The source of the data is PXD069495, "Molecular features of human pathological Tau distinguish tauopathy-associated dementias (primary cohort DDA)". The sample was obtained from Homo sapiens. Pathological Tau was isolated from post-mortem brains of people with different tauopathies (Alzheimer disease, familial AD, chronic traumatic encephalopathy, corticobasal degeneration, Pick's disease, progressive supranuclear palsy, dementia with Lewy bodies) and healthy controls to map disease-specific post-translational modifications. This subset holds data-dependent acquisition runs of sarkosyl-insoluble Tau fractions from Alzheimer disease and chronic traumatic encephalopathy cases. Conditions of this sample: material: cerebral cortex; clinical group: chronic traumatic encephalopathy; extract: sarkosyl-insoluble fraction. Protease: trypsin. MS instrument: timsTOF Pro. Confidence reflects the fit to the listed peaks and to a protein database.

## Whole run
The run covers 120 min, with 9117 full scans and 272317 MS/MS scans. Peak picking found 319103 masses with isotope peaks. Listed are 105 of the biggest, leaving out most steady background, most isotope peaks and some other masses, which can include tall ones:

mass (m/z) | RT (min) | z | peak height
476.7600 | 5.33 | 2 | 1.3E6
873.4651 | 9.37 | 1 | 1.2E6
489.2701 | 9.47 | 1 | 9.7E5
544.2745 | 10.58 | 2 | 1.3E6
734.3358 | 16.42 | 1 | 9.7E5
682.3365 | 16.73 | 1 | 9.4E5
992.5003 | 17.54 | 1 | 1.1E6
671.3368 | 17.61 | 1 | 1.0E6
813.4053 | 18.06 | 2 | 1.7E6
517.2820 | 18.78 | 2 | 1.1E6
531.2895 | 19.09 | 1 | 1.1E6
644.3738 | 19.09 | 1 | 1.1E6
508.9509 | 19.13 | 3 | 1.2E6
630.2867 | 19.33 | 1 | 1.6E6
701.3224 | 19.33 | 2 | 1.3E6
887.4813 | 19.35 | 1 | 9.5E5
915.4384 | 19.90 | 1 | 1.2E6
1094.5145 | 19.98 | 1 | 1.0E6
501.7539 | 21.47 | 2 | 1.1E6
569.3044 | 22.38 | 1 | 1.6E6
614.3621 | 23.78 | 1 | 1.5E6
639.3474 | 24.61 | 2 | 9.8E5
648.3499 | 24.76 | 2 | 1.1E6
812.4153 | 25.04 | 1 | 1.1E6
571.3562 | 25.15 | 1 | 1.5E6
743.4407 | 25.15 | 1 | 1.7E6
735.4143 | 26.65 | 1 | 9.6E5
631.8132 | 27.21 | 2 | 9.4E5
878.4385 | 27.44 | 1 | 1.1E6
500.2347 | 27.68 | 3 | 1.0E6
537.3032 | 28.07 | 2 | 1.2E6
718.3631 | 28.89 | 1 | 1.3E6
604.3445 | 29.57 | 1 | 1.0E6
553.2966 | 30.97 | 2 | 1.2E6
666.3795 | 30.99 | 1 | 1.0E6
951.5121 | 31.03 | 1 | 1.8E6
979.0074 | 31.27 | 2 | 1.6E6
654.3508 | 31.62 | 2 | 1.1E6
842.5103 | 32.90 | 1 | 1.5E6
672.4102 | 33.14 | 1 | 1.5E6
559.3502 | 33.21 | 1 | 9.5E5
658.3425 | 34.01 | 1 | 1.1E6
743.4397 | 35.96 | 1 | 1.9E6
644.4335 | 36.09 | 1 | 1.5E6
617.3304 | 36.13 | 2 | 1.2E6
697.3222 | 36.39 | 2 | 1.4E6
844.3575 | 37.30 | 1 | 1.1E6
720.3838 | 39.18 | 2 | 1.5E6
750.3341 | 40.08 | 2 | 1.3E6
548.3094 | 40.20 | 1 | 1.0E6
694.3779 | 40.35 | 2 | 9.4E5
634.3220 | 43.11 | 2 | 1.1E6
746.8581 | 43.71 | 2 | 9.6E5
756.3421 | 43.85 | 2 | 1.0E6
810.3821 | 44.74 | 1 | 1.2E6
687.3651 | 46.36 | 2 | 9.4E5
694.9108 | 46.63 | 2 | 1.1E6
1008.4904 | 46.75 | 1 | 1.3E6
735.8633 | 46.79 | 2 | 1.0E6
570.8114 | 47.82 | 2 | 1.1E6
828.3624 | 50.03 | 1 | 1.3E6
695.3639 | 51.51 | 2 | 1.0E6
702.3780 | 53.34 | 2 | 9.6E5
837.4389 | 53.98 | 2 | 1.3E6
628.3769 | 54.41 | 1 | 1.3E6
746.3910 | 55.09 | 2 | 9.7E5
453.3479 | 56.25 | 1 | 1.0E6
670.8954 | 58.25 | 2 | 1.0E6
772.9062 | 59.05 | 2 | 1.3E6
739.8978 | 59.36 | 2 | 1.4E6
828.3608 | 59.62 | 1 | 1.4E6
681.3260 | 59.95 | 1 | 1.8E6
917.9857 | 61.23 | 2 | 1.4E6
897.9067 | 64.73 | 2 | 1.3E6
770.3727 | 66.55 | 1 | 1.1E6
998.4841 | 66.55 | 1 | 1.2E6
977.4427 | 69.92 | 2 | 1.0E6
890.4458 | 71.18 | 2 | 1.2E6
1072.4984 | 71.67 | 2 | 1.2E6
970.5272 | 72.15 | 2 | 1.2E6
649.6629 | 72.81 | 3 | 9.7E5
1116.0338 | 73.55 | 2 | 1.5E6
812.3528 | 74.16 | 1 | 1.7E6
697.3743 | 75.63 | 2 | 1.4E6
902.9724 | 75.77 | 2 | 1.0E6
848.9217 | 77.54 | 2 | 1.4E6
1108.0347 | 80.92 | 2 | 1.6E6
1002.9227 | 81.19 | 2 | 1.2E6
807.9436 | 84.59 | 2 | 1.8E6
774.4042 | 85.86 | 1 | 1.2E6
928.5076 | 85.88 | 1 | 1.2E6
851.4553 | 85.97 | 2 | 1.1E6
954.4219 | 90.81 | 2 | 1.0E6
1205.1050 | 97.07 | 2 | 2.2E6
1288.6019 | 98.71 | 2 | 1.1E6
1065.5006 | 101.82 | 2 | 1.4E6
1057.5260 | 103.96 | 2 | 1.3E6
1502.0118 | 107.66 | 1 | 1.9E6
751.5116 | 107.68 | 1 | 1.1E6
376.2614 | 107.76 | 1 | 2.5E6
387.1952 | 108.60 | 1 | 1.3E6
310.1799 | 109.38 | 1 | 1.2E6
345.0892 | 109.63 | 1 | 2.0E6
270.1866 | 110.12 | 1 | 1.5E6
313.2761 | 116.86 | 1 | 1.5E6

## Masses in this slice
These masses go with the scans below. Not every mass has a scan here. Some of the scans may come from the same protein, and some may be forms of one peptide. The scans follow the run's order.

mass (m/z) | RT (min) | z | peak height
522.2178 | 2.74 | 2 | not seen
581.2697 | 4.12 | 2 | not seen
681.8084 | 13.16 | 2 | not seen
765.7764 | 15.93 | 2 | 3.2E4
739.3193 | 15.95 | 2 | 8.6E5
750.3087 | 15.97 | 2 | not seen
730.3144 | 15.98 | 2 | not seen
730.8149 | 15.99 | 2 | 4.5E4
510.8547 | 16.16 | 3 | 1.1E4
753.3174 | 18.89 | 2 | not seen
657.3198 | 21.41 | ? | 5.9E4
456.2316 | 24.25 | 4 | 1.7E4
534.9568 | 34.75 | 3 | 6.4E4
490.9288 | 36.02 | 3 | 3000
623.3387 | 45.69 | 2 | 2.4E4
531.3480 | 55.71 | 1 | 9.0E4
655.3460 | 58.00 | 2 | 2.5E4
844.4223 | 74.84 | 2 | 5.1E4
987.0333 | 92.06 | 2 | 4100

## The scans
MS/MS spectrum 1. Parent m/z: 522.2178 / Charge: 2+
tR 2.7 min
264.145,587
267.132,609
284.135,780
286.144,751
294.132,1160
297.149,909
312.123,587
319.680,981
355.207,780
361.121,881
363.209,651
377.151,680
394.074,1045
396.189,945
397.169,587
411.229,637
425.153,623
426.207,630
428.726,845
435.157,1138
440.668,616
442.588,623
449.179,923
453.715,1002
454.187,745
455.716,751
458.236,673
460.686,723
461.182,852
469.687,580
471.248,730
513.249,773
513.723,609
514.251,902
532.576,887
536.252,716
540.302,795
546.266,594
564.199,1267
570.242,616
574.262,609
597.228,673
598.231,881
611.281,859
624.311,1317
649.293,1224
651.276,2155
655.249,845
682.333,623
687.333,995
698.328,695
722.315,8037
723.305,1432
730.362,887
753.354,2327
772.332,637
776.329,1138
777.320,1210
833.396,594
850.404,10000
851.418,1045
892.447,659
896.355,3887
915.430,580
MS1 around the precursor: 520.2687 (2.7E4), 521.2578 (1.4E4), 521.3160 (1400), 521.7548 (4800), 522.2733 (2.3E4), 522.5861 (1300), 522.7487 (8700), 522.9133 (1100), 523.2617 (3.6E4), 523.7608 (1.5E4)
Best hit: FC(pam)ADC(pam)QSK
Conf.: 98%
Close rivals: none
Source protein: Stromal membrane-associated protein 2 (SMAP2, Q8WU79)
What each peak is:
ion	m/z
a2	294.132
y4	536.252
y5	651.276
y6	722.315
y7	896.355

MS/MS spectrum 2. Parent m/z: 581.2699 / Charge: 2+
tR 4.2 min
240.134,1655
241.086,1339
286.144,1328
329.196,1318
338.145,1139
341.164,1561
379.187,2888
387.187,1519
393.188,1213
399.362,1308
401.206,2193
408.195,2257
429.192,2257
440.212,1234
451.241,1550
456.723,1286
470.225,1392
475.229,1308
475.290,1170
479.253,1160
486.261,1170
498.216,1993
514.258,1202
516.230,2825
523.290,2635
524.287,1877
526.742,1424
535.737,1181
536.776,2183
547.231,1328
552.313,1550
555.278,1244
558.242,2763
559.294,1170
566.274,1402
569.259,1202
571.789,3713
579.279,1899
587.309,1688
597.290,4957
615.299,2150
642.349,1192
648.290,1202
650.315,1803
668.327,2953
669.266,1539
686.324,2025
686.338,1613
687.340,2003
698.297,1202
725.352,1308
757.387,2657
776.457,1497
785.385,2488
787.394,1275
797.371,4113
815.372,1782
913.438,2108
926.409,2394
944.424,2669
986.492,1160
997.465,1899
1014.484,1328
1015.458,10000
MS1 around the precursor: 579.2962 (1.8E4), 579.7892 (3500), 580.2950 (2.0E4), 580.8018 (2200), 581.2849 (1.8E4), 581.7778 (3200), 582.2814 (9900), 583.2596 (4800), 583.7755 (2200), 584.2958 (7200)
Best hit: EKEEVAEEAQ
Conf.: 99%
Close rivals: none
Source protein: Gamma-synuclein (SNCG, O76070)
What each peak is:
ion	m/z
b2-H2O	240.134
b3	387.187
b7²⁺	408.195
b4-H2O	498.216
b4	516.230
y5	547.231
b5-H2O	597.290
b5	615.299
b6-H2O	668.327
b6	686.338
b7-H2O	797.371
b7	815.372
b8-H2O	926.409
b8	944.424
b9-H2O	997.465
y9-H2O	1014.484
b9	1015.458

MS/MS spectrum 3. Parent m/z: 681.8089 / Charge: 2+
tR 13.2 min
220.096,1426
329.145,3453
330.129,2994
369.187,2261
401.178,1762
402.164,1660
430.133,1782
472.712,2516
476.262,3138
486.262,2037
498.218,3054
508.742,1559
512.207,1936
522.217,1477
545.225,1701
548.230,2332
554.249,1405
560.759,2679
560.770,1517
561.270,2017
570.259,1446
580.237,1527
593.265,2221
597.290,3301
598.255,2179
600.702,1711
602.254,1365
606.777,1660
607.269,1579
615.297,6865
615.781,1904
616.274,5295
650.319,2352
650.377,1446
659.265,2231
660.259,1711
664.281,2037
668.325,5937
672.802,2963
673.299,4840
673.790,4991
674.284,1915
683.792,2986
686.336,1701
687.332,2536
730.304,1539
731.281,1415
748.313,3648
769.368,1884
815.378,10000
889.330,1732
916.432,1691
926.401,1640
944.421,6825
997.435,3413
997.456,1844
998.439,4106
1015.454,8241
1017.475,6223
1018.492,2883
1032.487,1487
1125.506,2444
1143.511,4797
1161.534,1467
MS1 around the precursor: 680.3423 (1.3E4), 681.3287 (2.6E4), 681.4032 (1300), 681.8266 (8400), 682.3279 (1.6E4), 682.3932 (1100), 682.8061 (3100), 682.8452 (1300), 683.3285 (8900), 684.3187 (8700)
Compared with scan 2, the neutral mass is about 201.08 Da heavier. Recurring here: that scan's b5, b6, b7, b8 and b9. Shifted by that mass: that scan's y5 to 748.313 (y8 here).
Best hit: EKEEVAEEAQSGG
Conf.: 99%
Close rivals: none
Source protein: Gamma-synuclein (SNCG, O76070)
What each peak is:
ion	m/z
y3	220.096
EAQ internal	329.145
AEE internal	330.129
y5-H2O	401.178
y5-NH3	402.164
b8²⁺	472.712
b4-H2O	498.218
y6	548.230
b5-H2O	597.290
b11-H2O²⁺	606.777
b11-NH3²⁺	607.269
b5	615.297
b11²⁺	615.781
y7-H2O	659.265
y7-NH3	660.259
b6-H2O	668.325
prec-H2O²⁺	672.802
prec-NH3²⁺	673.299
b6	686.336
y8-H2O	730.304
y8-NH3	731.281
y8	748.313
b7	815.378
a8	916.432
b8-H2O	926.401
b8	944.421
b9-H2O	997.456
b9-NH3	998.439
b9	1015.454
b10-H2O	1125.506
b10	1143.511

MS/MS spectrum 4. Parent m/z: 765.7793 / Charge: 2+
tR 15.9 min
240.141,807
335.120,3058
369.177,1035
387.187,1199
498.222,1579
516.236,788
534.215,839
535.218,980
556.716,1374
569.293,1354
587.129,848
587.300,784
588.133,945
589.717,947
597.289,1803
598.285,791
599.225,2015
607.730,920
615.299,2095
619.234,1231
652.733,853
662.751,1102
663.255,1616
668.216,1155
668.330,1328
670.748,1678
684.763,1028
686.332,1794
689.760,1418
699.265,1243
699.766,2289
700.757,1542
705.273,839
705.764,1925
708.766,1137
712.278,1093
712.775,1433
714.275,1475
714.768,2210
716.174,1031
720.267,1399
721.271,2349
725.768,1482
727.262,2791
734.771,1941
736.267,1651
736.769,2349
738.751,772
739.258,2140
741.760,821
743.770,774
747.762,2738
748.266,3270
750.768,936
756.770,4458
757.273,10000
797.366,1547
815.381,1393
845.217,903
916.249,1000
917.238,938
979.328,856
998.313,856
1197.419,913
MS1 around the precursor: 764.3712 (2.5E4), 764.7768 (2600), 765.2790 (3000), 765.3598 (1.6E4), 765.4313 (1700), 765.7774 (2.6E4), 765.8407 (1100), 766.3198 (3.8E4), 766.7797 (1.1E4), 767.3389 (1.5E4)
Relative to scan 3, the neutral mass is about 167.94 Da heavier. Shared peaks include that scan's b5, b6 and b7. Shifted by that mass: that scan's y6 to 716.174 (y7 here), y8 to 916.249 (y9 here).
Best hit: EKEEVAEEAQSGGD plus an iron(III) ion in place of three protons (+52.911 Da), site not determined
Conf.: 90%
Close rivals: none
Source protein: Gamma-synuclein (SNCG, O76070)
What each peak is:
ion	m/z
y4	335.120
b3-H2O	369.177
b3	387.187
b4-H2O	498.222
b4	516.236
y6	534.215
a5	587.300
b10-H2O²⁺	589.717
b5-H2O	597.289
b5	615.299
b6-H2O	668.330
b12²⁺	670.748
b6	686.332
b13²⁺	699.265
y7	716.174
prec-H2O²⁺	756.770
prec-NH3²⁺	757.273
b7-H2O	797.366
b7	815.381
y8	845.217
y9	916.249
b8-H2O	979.328

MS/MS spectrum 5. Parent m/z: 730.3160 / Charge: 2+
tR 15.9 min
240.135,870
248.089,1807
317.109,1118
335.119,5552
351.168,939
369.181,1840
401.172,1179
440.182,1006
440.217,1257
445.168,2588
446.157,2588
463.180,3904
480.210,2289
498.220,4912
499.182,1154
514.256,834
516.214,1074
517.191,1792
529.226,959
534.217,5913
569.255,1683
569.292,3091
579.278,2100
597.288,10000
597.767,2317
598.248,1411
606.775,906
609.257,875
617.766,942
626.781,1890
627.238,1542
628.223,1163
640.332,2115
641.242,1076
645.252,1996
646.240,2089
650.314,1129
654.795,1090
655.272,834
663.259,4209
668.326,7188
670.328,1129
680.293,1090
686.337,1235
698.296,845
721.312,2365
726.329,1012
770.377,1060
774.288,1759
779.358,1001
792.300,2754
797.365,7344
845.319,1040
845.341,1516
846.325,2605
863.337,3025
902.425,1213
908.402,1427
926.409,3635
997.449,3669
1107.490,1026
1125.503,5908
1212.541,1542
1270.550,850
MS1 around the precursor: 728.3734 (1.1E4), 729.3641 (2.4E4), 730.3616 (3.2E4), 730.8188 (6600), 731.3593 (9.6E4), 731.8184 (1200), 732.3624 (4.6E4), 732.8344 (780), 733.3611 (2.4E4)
Best hit: no confident match

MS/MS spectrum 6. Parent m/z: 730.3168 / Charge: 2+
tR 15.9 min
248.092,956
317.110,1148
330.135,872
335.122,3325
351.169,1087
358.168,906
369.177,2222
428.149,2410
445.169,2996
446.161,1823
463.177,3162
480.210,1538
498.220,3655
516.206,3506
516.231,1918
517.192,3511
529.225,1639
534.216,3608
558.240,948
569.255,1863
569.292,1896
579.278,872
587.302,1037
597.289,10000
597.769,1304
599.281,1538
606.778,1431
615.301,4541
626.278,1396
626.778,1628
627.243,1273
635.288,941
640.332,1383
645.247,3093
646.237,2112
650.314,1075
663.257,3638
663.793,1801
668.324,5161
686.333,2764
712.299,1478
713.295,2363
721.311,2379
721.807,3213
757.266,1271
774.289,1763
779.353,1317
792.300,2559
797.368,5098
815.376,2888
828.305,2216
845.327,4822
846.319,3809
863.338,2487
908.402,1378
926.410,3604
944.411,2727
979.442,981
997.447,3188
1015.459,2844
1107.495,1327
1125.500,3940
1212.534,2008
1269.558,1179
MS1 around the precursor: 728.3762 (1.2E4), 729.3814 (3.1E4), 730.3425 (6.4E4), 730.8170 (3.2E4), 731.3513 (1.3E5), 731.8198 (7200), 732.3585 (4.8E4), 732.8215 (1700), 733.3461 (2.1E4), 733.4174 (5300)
Best hit: unknown

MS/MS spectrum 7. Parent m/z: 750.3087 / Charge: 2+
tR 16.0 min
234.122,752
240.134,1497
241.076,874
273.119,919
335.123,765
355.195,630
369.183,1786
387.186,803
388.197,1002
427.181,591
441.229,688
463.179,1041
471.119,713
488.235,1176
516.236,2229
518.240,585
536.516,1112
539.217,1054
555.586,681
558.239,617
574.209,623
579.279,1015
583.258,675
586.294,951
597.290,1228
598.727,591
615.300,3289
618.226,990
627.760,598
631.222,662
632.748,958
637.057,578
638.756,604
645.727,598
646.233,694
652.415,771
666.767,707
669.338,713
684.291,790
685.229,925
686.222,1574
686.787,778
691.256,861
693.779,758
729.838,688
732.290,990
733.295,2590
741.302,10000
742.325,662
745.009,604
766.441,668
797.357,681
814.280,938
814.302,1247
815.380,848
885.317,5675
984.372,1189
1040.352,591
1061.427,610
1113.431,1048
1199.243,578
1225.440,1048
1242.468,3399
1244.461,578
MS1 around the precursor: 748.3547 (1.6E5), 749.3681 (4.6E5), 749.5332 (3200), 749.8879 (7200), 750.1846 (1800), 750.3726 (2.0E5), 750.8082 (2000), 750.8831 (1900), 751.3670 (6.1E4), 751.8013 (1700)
Against scan 4, this peptide measures about 30.94 Da lighter. Shared peaks include scan 4's b3, b4, b5, b7 and y4. Shifted by that mass: scan 4's y7 to 685.229, y8 to 814.280, y9 to 885.317.
Best hit: EKEEVAEEAQSGGD with a sodium ion in place of a proton (+21.982 Da) (unlocalised)
Conf.: 90%
Close rivals: none
Source protein: Gamma-synuclein (SNCG, O76070)
What each peak is:
ion	m/z
b2-H2O	240.134
QSG internal	273.119
y4	335.123
b3-H2O	369.183
b3	387.186
y5	463.179
a4	488.235
b4	516.236
b10²⁺	583.258
b5-H2O	597.290
b5	615.300
y7	685.229
prec-H2O²⁺	741.302
b7-H2O	797.357
y8	814.280
b7	815.380
y9	885.317
y10	984.372
y11	1113.431
y12-NH3	1225.440
y12	1242.468

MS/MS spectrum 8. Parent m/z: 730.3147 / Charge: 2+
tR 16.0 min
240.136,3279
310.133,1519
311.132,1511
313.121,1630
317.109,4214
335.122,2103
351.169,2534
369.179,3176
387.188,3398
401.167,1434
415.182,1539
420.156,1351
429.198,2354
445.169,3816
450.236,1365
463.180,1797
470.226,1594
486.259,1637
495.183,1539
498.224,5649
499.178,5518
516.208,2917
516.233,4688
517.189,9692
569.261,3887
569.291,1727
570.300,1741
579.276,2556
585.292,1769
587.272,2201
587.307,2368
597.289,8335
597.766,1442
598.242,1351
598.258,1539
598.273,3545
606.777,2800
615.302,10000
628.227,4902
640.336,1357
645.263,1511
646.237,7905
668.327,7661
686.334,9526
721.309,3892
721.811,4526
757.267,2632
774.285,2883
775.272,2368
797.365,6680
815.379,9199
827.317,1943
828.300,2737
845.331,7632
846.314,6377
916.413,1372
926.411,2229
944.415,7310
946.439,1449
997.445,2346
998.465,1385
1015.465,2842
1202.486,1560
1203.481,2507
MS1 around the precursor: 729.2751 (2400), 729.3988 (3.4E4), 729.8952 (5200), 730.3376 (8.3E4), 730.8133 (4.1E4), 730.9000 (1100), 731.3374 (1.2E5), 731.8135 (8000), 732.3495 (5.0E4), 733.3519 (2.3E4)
Best hit: EKEEVAEE(-h2o)AQSGGD
Conf.: 45%
Close rivals: EKEEVAEEAQS(-h2o)GGD 35%
Source protein: Gamma-synuclein (SNCG, O76070), if the peptide is right
What each peak is, taking the likeliest candidate:
ion	m/z
b2-H2O	240.136
y4-H2O	317.109
y4	335.122
b3-H2O	369.179
b3	387.188
EEVA internal	429.198
y5-H2O	445.169
y5	463.180
KEEV internal	486.259
b4-H2O	498.224
y6-H2O	516.208
b4	516.233
y6-NH3	517.189
a5	587.307
b5-H2O	597.289
b11-H2O²⁺	597.766
b11-NH3²⁺	598.258
b5-NH3	598.273
b11²⁺	606.777
b5	615.302
y7-NH3	628.227
b6-H2O	668.327
b6	686.334
prec-H2O²⁺	721.309
prec-NH3²⁺	721.811
y8-NH3	757.267
y8	774.285
b7-H2O	797.365
b7	815.379
y9-H2O	827.317
y9-NH3	828.300
y9	845.331
b8	926.411
b9	997.445
y12	1202.486

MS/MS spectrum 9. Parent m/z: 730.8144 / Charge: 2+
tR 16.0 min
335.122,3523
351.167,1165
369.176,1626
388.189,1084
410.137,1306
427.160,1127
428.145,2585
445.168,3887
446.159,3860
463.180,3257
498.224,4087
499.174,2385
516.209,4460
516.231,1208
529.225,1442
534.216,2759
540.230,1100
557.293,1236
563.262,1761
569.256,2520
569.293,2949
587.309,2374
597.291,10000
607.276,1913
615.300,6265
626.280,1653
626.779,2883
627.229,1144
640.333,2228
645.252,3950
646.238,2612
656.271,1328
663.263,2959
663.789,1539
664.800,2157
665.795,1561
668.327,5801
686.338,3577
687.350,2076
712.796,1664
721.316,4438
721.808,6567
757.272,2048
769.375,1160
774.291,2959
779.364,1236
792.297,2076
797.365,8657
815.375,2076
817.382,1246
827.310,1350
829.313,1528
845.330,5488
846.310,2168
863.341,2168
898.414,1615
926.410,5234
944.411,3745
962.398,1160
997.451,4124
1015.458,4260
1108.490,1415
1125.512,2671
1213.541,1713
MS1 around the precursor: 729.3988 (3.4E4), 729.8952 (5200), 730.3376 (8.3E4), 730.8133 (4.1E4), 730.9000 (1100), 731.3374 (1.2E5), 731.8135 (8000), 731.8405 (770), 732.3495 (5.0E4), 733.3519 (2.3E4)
Relative to scan 7, the neutral mass is about 38.99 Da lighter. Shared peaks include scan 7's b4, b5, b7 and y4. Shifted by that mass: scan 7's y7 to 646.238, y9 to 846.310.
Best hit: EKEEVAEEAQ(-nh3)SGGD
Conf.: 75%
Close rivals: none
Source protein: Gamma-synuclein (SNCG, O76070), if the peptide is right
What each peak is:
ion	m/z
y4	335.122
b3-H2O	369.176
y5-H2O	428.145
y5	446.159
b4-H2O	498.224
y6-H2O	499.174
b4	516.231
a5	587.309
b5-H2O	597.291
b11²⁺	607.276
b5	615.300
b12-H2O²⁺	626.779
y7	646.238
b6-H2O	668.327
b6	686.338
prec-H2O²⁺	721.808
y8-H2O	757.272
b7-H2O	797.365
b7	815.375
y9	846.310
b8-H2O	926.410
b8	944.411
b9-H2O	997.451
b9	1015.458
b10-H2O	1108.490
b11	1213.541

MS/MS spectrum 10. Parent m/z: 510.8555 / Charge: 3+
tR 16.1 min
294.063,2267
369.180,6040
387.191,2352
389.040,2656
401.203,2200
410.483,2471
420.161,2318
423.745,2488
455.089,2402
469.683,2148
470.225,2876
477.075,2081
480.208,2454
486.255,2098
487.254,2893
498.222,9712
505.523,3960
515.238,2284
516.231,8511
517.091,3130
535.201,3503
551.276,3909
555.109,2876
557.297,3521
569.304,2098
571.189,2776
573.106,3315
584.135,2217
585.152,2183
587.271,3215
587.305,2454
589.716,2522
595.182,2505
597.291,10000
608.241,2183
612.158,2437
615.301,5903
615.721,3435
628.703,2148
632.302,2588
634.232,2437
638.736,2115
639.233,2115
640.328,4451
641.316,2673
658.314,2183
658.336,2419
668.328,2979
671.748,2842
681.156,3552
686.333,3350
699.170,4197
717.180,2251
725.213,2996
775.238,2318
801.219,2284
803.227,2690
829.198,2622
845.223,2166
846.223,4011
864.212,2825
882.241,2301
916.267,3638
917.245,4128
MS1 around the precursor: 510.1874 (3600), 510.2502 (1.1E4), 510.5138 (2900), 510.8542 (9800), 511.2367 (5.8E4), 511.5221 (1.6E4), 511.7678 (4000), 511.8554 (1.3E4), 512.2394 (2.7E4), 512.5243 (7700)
Best hit: EKEEVAEEAQSGGD with an iron(III) ion in place of three protons (+52.911 Da); the site is not settled
Conf.: 40%
Close rivals: none
Source protein: Gamma-synuclein (SNCG, O76070), if the peptide is right
What each peak is:
ion	m/z
b3-H2O	369.180
b3	387.191
b4-H2O	498.222
b4	516.231
a5	587.305
b5-H2O	597.291
b5	615.301
b6-H2O	668.328
b6	686.333
y8	845.223
y9	916.267

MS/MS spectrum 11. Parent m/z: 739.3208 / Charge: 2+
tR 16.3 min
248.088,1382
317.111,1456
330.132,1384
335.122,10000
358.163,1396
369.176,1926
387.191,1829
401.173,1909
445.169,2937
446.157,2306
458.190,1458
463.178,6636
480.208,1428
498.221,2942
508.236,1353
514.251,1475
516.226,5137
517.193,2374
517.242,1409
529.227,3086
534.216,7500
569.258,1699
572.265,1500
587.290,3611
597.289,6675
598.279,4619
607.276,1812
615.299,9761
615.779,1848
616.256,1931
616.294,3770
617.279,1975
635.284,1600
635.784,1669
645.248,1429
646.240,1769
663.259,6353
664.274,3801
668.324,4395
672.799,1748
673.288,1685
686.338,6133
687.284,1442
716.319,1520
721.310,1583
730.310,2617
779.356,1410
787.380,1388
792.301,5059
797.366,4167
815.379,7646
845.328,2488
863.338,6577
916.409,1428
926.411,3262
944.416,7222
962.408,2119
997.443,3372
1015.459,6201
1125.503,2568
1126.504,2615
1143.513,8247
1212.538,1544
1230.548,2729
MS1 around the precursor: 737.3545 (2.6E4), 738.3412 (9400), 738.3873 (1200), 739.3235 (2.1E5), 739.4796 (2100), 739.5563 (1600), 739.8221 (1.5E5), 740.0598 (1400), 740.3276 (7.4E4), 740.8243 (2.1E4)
Compared with scan 7, the neutral mass is about 21.98 Da lighter. Recurring here: scan 7's b3, b4, b5, b7, y4 and y5. Moved by the same mass, divided by the ion's charge: scan 7's b10²⁺ to 572.265, y7 to 663.259, y8 to 792.301, y9 to 863.338, y10 to 962.408.
Best hit: EKEEVAEEAQSGGD
Conf.: 99%
Close rivals: none
Source protein: Gamma-synuclein (SNCG, O76070)
What each peak is:
ion	m/z
y3	248.088
y4-H2O	317.111
AEE internal	330.132
y4	335.122
EEV internal	358.163
b3-H2O	369.176
b3	387.191
y5-H2O	445.169
y5-NH3	446.157
EEAQ internal	458.190
y5	463.178
b4-H2O	498.221
b9²⁺	508.236
b4	516.226
y6-NH3	517.193
y6	534.216
b10²⁺	572.265
b5-H2O	597.289
b5-NH3	598.279
b5	615.299
b11²⁺	615.779
b12-H2O²⁺	635.284
b12-H2O²⁺ 13C	635.784
y7-H2O	645.248
y7	663.259
b6-H2O	668.324
b13²⁺	672.799
b6	686.338
prec-H2O²⁺	730.310
a7	787.380
y8	792.301
b7-H2O	797.366
b7	815.379
y9-H2O	845.328
y9	863.338
b8-H2O	926.411
b8	944.416
y10	962.408
b9-H2O	997.443
b9	1015.459
b10-H2O	1125.503
b10-H2O 13C	1126.504
b10	1143.513
b11-H2O	1212.538
b11	1230.548

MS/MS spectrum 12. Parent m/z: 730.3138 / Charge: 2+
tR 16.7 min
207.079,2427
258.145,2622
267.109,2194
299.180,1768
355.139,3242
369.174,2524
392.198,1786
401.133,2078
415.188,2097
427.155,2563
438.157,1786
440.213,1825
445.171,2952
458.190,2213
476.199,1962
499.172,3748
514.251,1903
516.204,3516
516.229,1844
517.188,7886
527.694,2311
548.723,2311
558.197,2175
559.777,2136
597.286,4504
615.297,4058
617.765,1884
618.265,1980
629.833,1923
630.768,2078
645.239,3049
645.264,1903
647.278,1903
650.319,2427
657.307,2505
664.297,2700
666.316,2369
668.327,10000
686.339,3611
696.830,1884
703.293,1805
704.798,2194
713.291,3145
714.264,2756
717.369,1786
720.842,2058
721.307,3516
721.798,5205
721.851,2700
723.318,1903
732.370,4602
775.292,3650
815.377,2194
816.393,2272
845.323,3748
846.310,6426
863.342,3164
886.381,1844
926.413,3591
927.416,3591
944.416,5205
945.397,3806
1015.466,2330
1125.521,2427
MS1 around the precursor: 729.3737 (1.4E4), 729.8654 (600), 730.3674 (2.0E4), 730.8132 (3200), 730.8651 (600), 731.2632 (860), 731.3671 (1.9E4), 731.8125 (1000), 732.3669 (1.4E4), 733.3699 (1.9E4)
Best hit: EKEEVAEEAQS(-h2o)GGD
Conf.: 45%
Close rivals: EKEEVAEEAQSGGD(-h2o) 40%
Source protein: Gamma-synuclein (SNCG, O76070)
What each peak is, taking the likeliest candidate:
ion	m/z
b2	258.145
b3-H2O	369.174
y5-H2O	427.155
y5	445.171
EEAQ internal	458.190
y6-NH3	499.172
y6	516.204
b4	516.229
b5-H2O	597.286
b5	615.297
y7	645.239
b6-H2O	668.327
b6	686.339
prec-H2O²⁺	721.307
prec-NH3²⁺	721.798
b7	815.377
y9	845.323
b8-H2O	926.413
b8-H2O 13C	927.416
b8	944.416
b9	1015.466
b10-H2O	1125.521

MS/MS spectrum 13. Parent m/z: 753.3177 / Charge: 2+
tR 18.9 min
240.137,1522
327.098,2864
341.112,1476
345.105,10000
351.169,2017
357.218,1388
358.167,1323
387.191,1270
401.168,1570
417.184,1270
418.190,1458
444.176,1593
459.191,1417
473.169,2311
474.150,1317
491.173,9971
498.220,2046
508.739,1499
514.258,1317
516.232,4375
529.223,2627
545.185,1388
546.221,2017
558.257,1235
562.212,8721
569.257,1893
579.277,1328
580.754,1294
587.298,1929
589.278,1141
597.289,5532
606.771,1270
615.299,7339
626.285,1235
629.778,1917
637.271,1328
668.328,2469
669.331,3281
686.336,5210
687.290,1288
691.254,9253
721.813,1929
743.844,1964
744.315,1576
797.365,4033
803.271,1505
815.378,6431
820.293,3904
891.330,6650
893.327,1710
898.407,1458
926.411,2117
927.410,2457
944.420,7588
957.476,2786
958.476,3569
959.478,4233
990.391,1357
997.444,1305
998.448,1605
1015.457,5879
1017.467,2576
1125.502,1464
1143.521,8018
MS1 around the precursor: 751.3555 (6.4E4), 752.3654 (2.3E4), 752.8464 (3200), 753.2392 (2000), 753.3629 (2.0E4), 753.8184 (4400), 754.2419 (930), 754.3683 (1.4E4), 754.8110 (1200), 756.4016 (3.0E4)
Relative to scan 11, the neutral mass is about 27.99 Da heavier. The peaks in common include that scan's b3, b4, b5, b6, b7, b8, b9 and b10. Shifted by that mass, divided by the ion's charge: scan 11's b11²⁺ to 629.778, y5 to 491.173, y6 to 562.212, y7 to 691.254, y8 to 820.293.
Best hit: EKEEVAEEAQS(fo)GGD
Conf.: 90%
Close rivals: none
Source protein: Gamma-synuclein (SNCG, O76070)
What each peak is:
ion	m/z
b2-H2O	240.137
y4-H2O	345.105
b3	387.191
AEEA internal	401.168
EAQS(fo) internal	444.176
y5-H2O	473.169
y5-NH3	474.150
y5	491.173
b4-H2O	498.220
b4	516.232
y6-NH3	545.185
y6	562.212
b5-H2O	597.289
b5	615.299
b11²⁺	629.778
b6-H2O	668.328
b6	686.336
y7	691.254
prec-H2O²⁺	744.315
b7-H2O	797.365
y8-NH3	803.271
b7	815.378
y8	820.293
y9	891.330
b8-H2O	926.411
b8-H2O 13C	927.410
b8	944.420
y10	990.391
b9-H2O	997.444
b9-H2O 13C	998.448
b9	1015.457
b10-H2O	1125.502
b10	1143.521

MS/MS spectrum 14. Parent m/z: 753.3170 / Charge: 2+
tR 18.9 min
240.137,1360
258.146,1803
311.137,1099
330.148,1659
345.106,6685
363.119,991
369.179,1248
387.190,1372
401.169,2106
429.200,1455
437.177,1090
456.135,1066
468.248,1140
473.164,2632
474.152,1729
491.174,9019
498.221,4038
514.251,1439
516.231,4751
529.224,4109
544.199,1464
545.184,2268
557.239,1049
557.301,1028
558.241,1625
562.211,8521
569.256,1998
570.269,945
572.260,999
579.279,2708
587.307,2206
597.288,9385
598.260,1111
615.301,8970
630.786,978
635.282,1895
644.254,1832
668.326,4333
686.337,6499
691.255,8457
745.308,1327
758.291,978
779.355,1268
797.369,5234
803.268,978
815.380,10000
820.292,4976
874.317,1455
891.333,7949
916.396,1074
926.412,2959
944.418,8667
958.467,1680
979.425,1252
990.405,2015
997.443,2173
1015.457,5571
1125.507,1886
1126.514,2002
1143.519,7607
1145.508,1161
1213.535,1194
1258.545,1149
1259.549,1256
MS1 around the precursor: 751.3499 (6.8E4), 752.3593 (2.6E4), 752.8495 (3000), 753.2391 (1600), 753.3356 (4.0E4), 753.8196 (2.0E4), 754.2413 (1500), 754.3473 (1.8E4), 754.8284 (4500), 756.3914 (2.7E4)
Same precursor as scan 13 and at about the same time. The peaks in common include scan 13's b9, b10, y5, y6, y7, y8, y9 and y10.
Best hit: EKEEVAEEAQS(fo)GGD
Conf.: 90%
Close rivals: none
Source protein: Gamma-synuclein (SNCG, O76070)
What each peak is:
ion	m/z
b2-H2O	240.137
b2	258.146
y4-H2O	345.106
y4	363.119
b3-H2O	369.179
b3	387.190
AEEA internal	401.169
EEVA internal	429.200
y5-H2O	473.164
y5-NH3	474.152
y5	491.174
b4-H2O	498.221
b4	516.231
y6-H2O	544.199
y6-NH3	545.184
y6	562.211
b10²⁺	572.260
a5	587.307
b5-H2O	597.288
b5	615.301
b6-H2O	668.326
b6	686.337
y7	691.255
b7-H2O	797.369
y8-NH3	803.268
b7	815.380
y8	820.292
y9-NH3	874.317
y9	891.333
b8-H2O	926.412
b8	944.418
y10	990.405
b9-H2O	997.443
b9	1015.457
b10-H2O	1125.507
b10-H2O 13C	1126.514
b10	1143.519
b11	1258.545
b11 13C	1259.549

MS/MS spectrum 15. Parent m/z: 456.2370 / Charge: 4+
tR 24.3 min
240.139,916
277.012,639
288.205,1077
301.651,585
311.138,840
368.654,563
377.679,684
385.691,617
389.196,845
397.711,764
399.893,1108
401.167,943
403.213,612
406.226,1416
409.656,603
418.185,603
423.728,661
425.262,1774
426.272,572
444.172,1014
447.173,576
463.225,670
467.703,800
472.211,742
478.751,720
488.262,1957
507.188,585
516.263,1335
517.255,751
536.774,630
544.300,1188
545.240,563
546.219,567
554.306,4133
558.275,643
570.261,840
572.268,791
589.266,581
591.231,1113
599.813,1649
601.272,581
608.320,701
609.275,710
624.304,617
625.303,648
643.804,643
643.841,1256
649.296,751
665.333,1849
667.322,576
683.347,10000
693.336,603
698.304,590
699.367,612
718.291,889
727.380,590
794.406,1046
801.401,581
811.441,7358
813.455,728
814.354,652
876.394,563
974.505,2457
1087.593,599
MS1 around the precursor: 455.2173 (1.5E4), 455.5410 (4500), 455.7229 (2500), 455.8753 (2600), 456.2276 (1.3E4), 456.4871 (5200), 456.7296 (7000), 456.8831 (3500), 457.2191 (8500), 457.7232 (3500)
Best hit: YKDEAQLYKEEHLR
Conf.: 99%
Close rivals: none
Source protein: Exocyst complex component 3 (EXOC3, O60645)
What each peak is:
ion	m/z
y2	288.205
y6-NH3²⁺	397.711
y6²⁺	406.226
y3	425.262
DEAQ internal	444.172
y7-H2O²⁺	478.751
y8²⁺	544.300
y4	554.306
b5-H2O	589.266
y9-NH3²⁺	599.813
y9²⁺	608.320
y10²⁺	643.841
y5-H2O	665.333
y5	683.347
y11-H2O²⁺	699.367
y6-NH3	794.406
y6	811.441
y7	974.505
y8	1087.593

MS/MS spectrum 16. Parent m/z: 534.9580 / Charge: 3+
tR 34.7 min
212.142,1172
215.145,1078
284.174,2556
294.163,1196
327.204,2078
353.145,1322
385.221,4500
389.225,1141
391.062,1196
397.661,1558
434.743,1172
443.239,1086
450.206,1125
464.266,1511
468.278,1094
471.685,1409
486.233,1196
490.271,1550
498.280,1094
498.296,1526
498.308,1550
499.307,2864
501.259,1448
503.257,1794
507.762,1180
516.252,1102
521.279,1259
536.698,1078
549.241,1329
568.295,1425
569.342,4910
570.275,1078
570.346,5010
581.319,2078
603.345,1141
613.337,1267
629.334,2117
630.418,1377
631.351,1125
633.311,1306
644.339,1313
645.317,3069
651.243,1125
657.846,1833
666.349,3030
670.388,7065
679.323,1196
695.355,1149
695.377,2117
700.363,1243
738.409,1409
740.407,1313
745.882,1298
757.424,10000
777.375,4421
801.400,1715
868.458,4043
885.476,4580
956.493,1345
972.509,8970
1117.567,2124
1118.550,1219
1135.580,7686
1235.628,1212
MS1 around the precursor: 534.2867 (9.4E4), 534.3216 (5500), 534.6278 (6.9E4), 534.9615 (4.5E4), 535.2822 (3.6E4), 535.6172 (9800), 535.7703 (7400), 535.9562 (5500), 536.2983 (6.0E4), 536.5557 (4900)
Best hit: LTGPVYSQSTALTHK
Conf.: 99%
Close rivals: none
Source protein: Cullin-associated NEDD8-dissociated protein 1 (CAND1, Q86VP6)
What each peak is:
ion	m/z
y2	284.174
y3	385.221
y8²⁺	443.239
b5	468.278
y4	498.308
y10²⁺	568.295
y5	569.342
b6-H2O	613.337
b6	631.351
y12-NH3²⁺	657.846
y12²⁺	666.349
y6	670.388
b7-H2O	700.363
y7-NH3	740.407
y7	757.424
y8-NH3	868.458
y8	885.476
y9	972.509
y10-H2O	1117.567
y10-NH3	1118.550
y10	1135.580

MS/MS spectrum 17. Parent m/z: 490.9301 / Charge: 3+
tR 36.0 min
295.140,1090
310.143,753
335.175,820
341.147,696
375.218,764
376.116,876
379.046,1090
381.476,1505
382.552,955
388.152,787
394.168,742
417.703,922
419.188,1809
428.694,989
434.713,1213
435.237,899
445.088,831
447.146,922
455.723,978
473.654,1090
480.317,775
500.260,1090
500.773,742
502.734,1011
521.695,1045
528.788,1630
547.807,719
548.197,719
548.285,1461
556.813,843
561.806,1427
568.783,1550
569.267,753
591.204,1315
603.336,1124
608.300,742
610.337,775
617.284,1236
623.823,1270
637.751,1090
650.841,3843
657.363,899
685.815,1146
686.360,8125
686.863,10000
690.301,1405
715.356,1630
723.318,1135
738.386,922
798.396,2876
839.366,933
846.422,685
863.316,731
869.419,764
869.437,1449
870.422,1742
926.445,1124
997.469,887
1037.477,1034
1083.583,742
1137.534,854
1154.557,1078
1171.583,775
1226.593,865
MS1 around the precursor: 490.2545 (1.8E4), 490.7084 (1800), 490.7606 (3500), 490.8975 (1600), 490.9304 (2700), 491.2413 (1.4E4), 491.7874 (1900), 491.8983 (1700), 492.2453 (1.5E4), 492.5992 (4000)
Best hit: VAGMLQRPDQLDK
Conf.: 99%
Close rivals: none
Source protein: Exocyst complex component 3 (EXOC3, O60645)
What each peak is:
ion	m/z
PDQ internal	341.147
y3	375.218
y8²⁺	500.260
y9-H2O²⁺	547.807
y9-NH3²⁺	548.285
y9²⁺	556.813
y11²⁺	650.841
y12²⁺	686.360
y12²⁺ 13C	686.863
y6	715.356

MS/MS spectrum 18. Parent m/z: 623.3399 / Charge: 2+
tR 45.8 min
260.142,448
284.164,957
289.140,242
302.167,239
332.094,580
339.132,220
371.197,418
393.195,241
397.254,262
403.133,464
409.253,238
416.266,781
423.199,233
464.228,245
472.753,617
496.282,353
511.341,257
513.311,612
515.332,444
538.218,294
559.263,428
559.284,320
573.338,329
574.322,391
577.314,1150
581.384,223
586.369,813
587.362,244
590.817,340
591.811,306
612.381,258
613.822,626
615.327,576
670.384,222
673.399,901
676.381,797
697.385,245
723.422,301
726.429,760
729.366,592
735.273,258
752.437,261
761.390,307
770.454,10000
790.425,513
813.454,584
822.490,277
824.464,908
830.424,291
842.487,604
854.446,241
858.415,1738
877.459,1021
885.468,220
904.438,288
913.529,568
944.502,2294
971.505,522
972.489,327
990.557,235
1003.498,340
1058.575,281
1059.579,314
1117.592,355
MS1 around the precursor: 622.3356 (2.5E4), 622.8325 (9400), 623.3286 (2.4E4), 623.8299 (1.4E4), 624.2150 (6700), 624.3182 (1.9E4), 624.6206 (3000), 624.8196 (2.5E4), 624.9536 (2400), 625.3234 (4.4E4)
Best hit: STLC(pam)PSAVLQR
Conf.: 99%
Close rivals: none
Source protein: Cullin-associated NEDD8-dissociated protein 1 (CAND1, Q86VP6)
What each peak is:
ion	m/z
b3-H2O	284.164
b3	302.167
y3	416.266
y8²⁺	472.753
y4	515.332
y5	586.369
y6	673.399
y7-H2O	752.437
y7	770.454
b8	830.424
y8	944.502

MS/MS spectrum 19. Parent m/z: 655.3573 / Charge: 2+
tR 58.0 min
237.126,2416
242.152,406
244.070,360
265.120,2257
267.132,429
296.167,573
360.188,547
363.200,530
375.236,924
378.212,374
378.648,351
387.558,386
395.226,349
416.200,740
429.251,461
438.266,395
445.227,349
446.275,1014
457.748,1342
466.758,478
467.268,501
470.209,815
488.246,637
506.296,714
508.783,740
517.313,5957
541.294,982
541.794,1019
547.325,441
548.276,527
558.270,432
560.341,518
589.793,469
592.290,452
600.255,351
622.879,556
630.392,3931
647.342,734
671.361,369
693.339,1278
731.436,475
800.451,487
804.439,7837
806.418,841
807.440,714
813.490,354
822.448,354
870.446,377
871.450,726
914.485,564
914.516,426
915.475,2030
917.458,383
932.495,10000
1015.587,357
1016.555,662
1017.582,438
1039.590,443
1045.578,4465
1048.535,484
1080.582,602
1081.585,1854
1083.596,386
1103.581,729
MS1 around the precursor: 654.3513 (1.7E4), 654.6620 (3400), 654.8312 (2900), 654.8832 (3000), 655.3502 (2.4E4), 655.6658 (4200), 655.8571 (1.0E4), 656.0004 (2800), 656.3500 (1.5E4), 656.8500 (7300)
Best hit: TYIQC(pam)IAAISR
Conf.: 99%
Close rivals: none
Source protein: Cullin-associated NEDD8-dissociated protein 1 (CAND1, Q86VP6)
What each peak is:
ion	m/z
a2	237.126
IQ internal	242.152
b2	265.120
b3-H2O	360.188
y3	375.236
IQC(pam) internal	416.200
y4-NH3	429.251
y4	446.275
y8-H2O²⁺	457.748
y8²⁺	466.758
b4-H2O	488.246
y5	517.313
y6	630.392
y7	804.439
y8-H2O	914.485
y8-NH3	915.475
b8-H2O	917.458
y8	932.495
y9	1045.578
b9	1048.535

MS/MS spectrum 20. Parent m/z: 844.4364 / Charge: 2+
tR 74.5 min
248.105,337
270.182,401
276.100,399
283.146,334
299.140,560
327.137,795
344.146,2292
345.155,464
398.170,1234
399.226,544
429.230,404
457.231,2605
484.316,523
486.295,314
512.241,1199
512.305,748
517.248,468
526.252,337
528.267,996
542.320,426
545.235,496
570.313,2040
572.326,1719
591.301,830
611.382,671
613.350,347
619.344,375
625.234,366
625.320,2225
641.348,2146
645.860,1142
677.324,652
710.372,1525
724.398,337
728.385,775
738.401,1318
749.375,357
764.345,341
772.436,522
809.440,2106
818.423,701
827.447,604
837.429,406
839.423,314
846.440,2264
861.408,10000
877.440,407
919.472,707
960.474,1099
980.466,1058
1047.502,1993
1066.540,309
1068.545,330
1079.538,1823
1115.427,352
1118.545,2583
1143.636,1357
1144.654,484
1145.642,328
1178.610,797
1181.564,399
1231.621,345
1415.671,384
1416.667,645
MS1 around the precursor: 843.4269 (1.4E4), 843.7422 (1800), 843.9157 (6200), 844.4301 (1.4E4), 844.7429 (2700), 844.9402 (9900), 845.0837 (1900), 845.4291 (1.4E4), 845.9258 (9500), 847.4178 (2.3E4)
Best hit: DLDLLASVPSPSSSGSR
Conf.: 99%
Close rivals: none
Source protein: Stromal membrane-associated protein 2 (SMAP2, Q8WU79)
What each peak is:
ion	m/z
b3	344.146
b4	457.231
a5	542.320
b5	570.313
b6	641.348
y7	677.324
b7-H2O	710.372
b7	728.385
y8	764.345
b8-H2O	809.440
b8	827.447
y9	861.408
y10	960.474
y11	1047.502
y12	1118.545
y13	1231.621

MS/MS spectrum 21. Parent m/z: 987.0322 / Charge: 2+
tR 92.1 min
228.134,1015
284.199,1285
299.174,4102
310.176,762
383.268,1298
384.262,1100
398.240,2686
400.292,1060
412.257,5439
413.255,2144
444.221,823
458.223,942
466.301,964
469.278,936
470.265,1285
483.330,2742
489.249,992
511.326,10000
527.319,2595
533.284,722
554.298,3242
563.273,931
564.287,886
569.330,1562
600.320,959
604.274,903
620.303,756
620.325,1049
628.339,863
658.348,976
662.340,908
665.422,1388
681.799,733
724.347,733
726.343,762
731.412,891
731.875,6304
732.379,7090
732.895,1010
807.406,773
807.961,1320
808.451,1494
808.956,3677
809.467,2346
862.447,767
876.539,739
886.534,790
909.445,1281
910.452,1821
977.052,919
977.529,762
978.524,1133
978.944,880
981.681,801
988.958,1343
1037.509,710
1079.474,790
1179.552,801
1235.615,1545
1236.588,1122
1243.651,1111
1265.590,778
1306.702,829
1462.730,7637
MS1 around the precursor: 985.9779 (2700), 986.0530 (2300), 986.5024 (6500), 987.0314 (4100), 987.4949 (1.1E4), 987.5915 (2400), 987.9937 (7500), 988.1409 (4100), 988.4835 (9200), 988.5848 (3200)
Best hit: VQALVPPVVAC(pam)VGDPFYK
Conf.: 80%
Close rivals: none
Source protein: Cullin-associated NEDD8-dissociated protein 1 (CAND1, Q86VP6), if the peptide is right
What each peak is:
ion	m/z
b2	228.134
ALV internal	284.199
b3	299.174
y2	310.176
a4	384.262
b4	412.257
a5	483.330
b5	511.326
y4	554.298
y6	726.343
y13²⁺	731.875
y13²⁺ 13C	732.379
y7-H2O	807.406
b9-NH3	886.534
prec-NH3²⁺	978.524
y13	1462.730

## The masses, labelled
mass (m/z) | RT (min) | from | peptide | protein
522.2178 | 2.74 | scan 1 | FC(pam)ADC(pam)QSK | SMAP2
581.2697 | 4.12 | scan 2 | EKEEVAEEAQ | SNCG
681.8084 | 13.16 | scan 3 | EKEEVAEEAQSGG | SNCG
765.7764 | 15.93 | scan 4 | EKEEVAEEAQSGGD with an iron(III) ion in place of three protons (+52.911 Da); the site is not settled | SNCG
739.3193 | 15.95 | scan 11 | EKEEVAEEAQSGGD | SNCG
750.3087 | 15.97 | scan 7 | EKEEVAEEAQSGGD + a sodium ion in place of a proton (+21.982 Da) (site open) | SNCG
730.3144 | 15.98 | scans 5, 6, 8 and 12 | EKEEVAEE(-h2o)AQSGGD (only a guess) | SNCG, if the peptide is right
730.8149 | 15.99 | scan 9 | EKEEVAEEAQ(-nh3)SGGD (uncertain) | SNCG, if the peptide is right
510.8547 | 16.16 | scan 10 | EKEEVAEEAQSGGD plus an iron(III) ion in place of three protons (+52.911 Da), site not determined (only a guess) | SNCG, if the peptide is right
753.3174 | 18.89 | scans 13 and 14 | EKEEVAEEAQS(fo)GGD | SNCG
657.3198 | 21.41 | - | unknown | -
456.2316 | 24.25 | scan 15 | YKDEAQLYKEEHLR | EXOC3
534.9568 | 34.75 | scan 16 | LTGPVYSQSTALTHK | CAND1
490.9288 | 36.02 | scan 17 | VAGMLQRPDQLDK | EXOC3
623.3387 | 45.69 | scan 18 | STLC(pam)PSAVLQR | CAND1
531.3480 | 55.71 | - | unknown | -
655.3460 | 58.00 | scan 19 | TYIQC(pam)IAAISR | CAND1
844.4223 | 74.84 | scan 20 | DLDLLASVPSPSSSGSR | SMAP2
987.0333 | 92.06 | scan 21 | VQALVPPVVAC(pam)VGDPFYK (uncertain) | CAND1, if the peptide is right

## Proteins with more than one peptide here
- Scans 1 and 20: 2 peptides of Stromal membrane-associated protein 2 (SMAP2, Q8WU79). These scans cover residues 27-34 and 210-226 of its 429 residues.
- Scans 2, 3, 4, 7, 11, 12, 13 and 14: 3 peptides of Gamma-synuclein (SNCG, O76070). These scans cover residues 114-127 of its 127 residues. Scans 8, 9 and 10 may belong here too.
- Scans 15 and 17: 2 peptides of Exocyst complex component 3 (EXOC3, O60645). These scans cover residues 16-28 and 465-478 of its 745 residues.
- Scans 16, 18 and 19: 3 peptides of Cullin-associated NEDD8-dissociated protein 1 (CAND1, Q86VP6). These scans cover residues 233-243, 779-793 and 1131-1141 of its 1230 residues. Scan 21 may belong here too.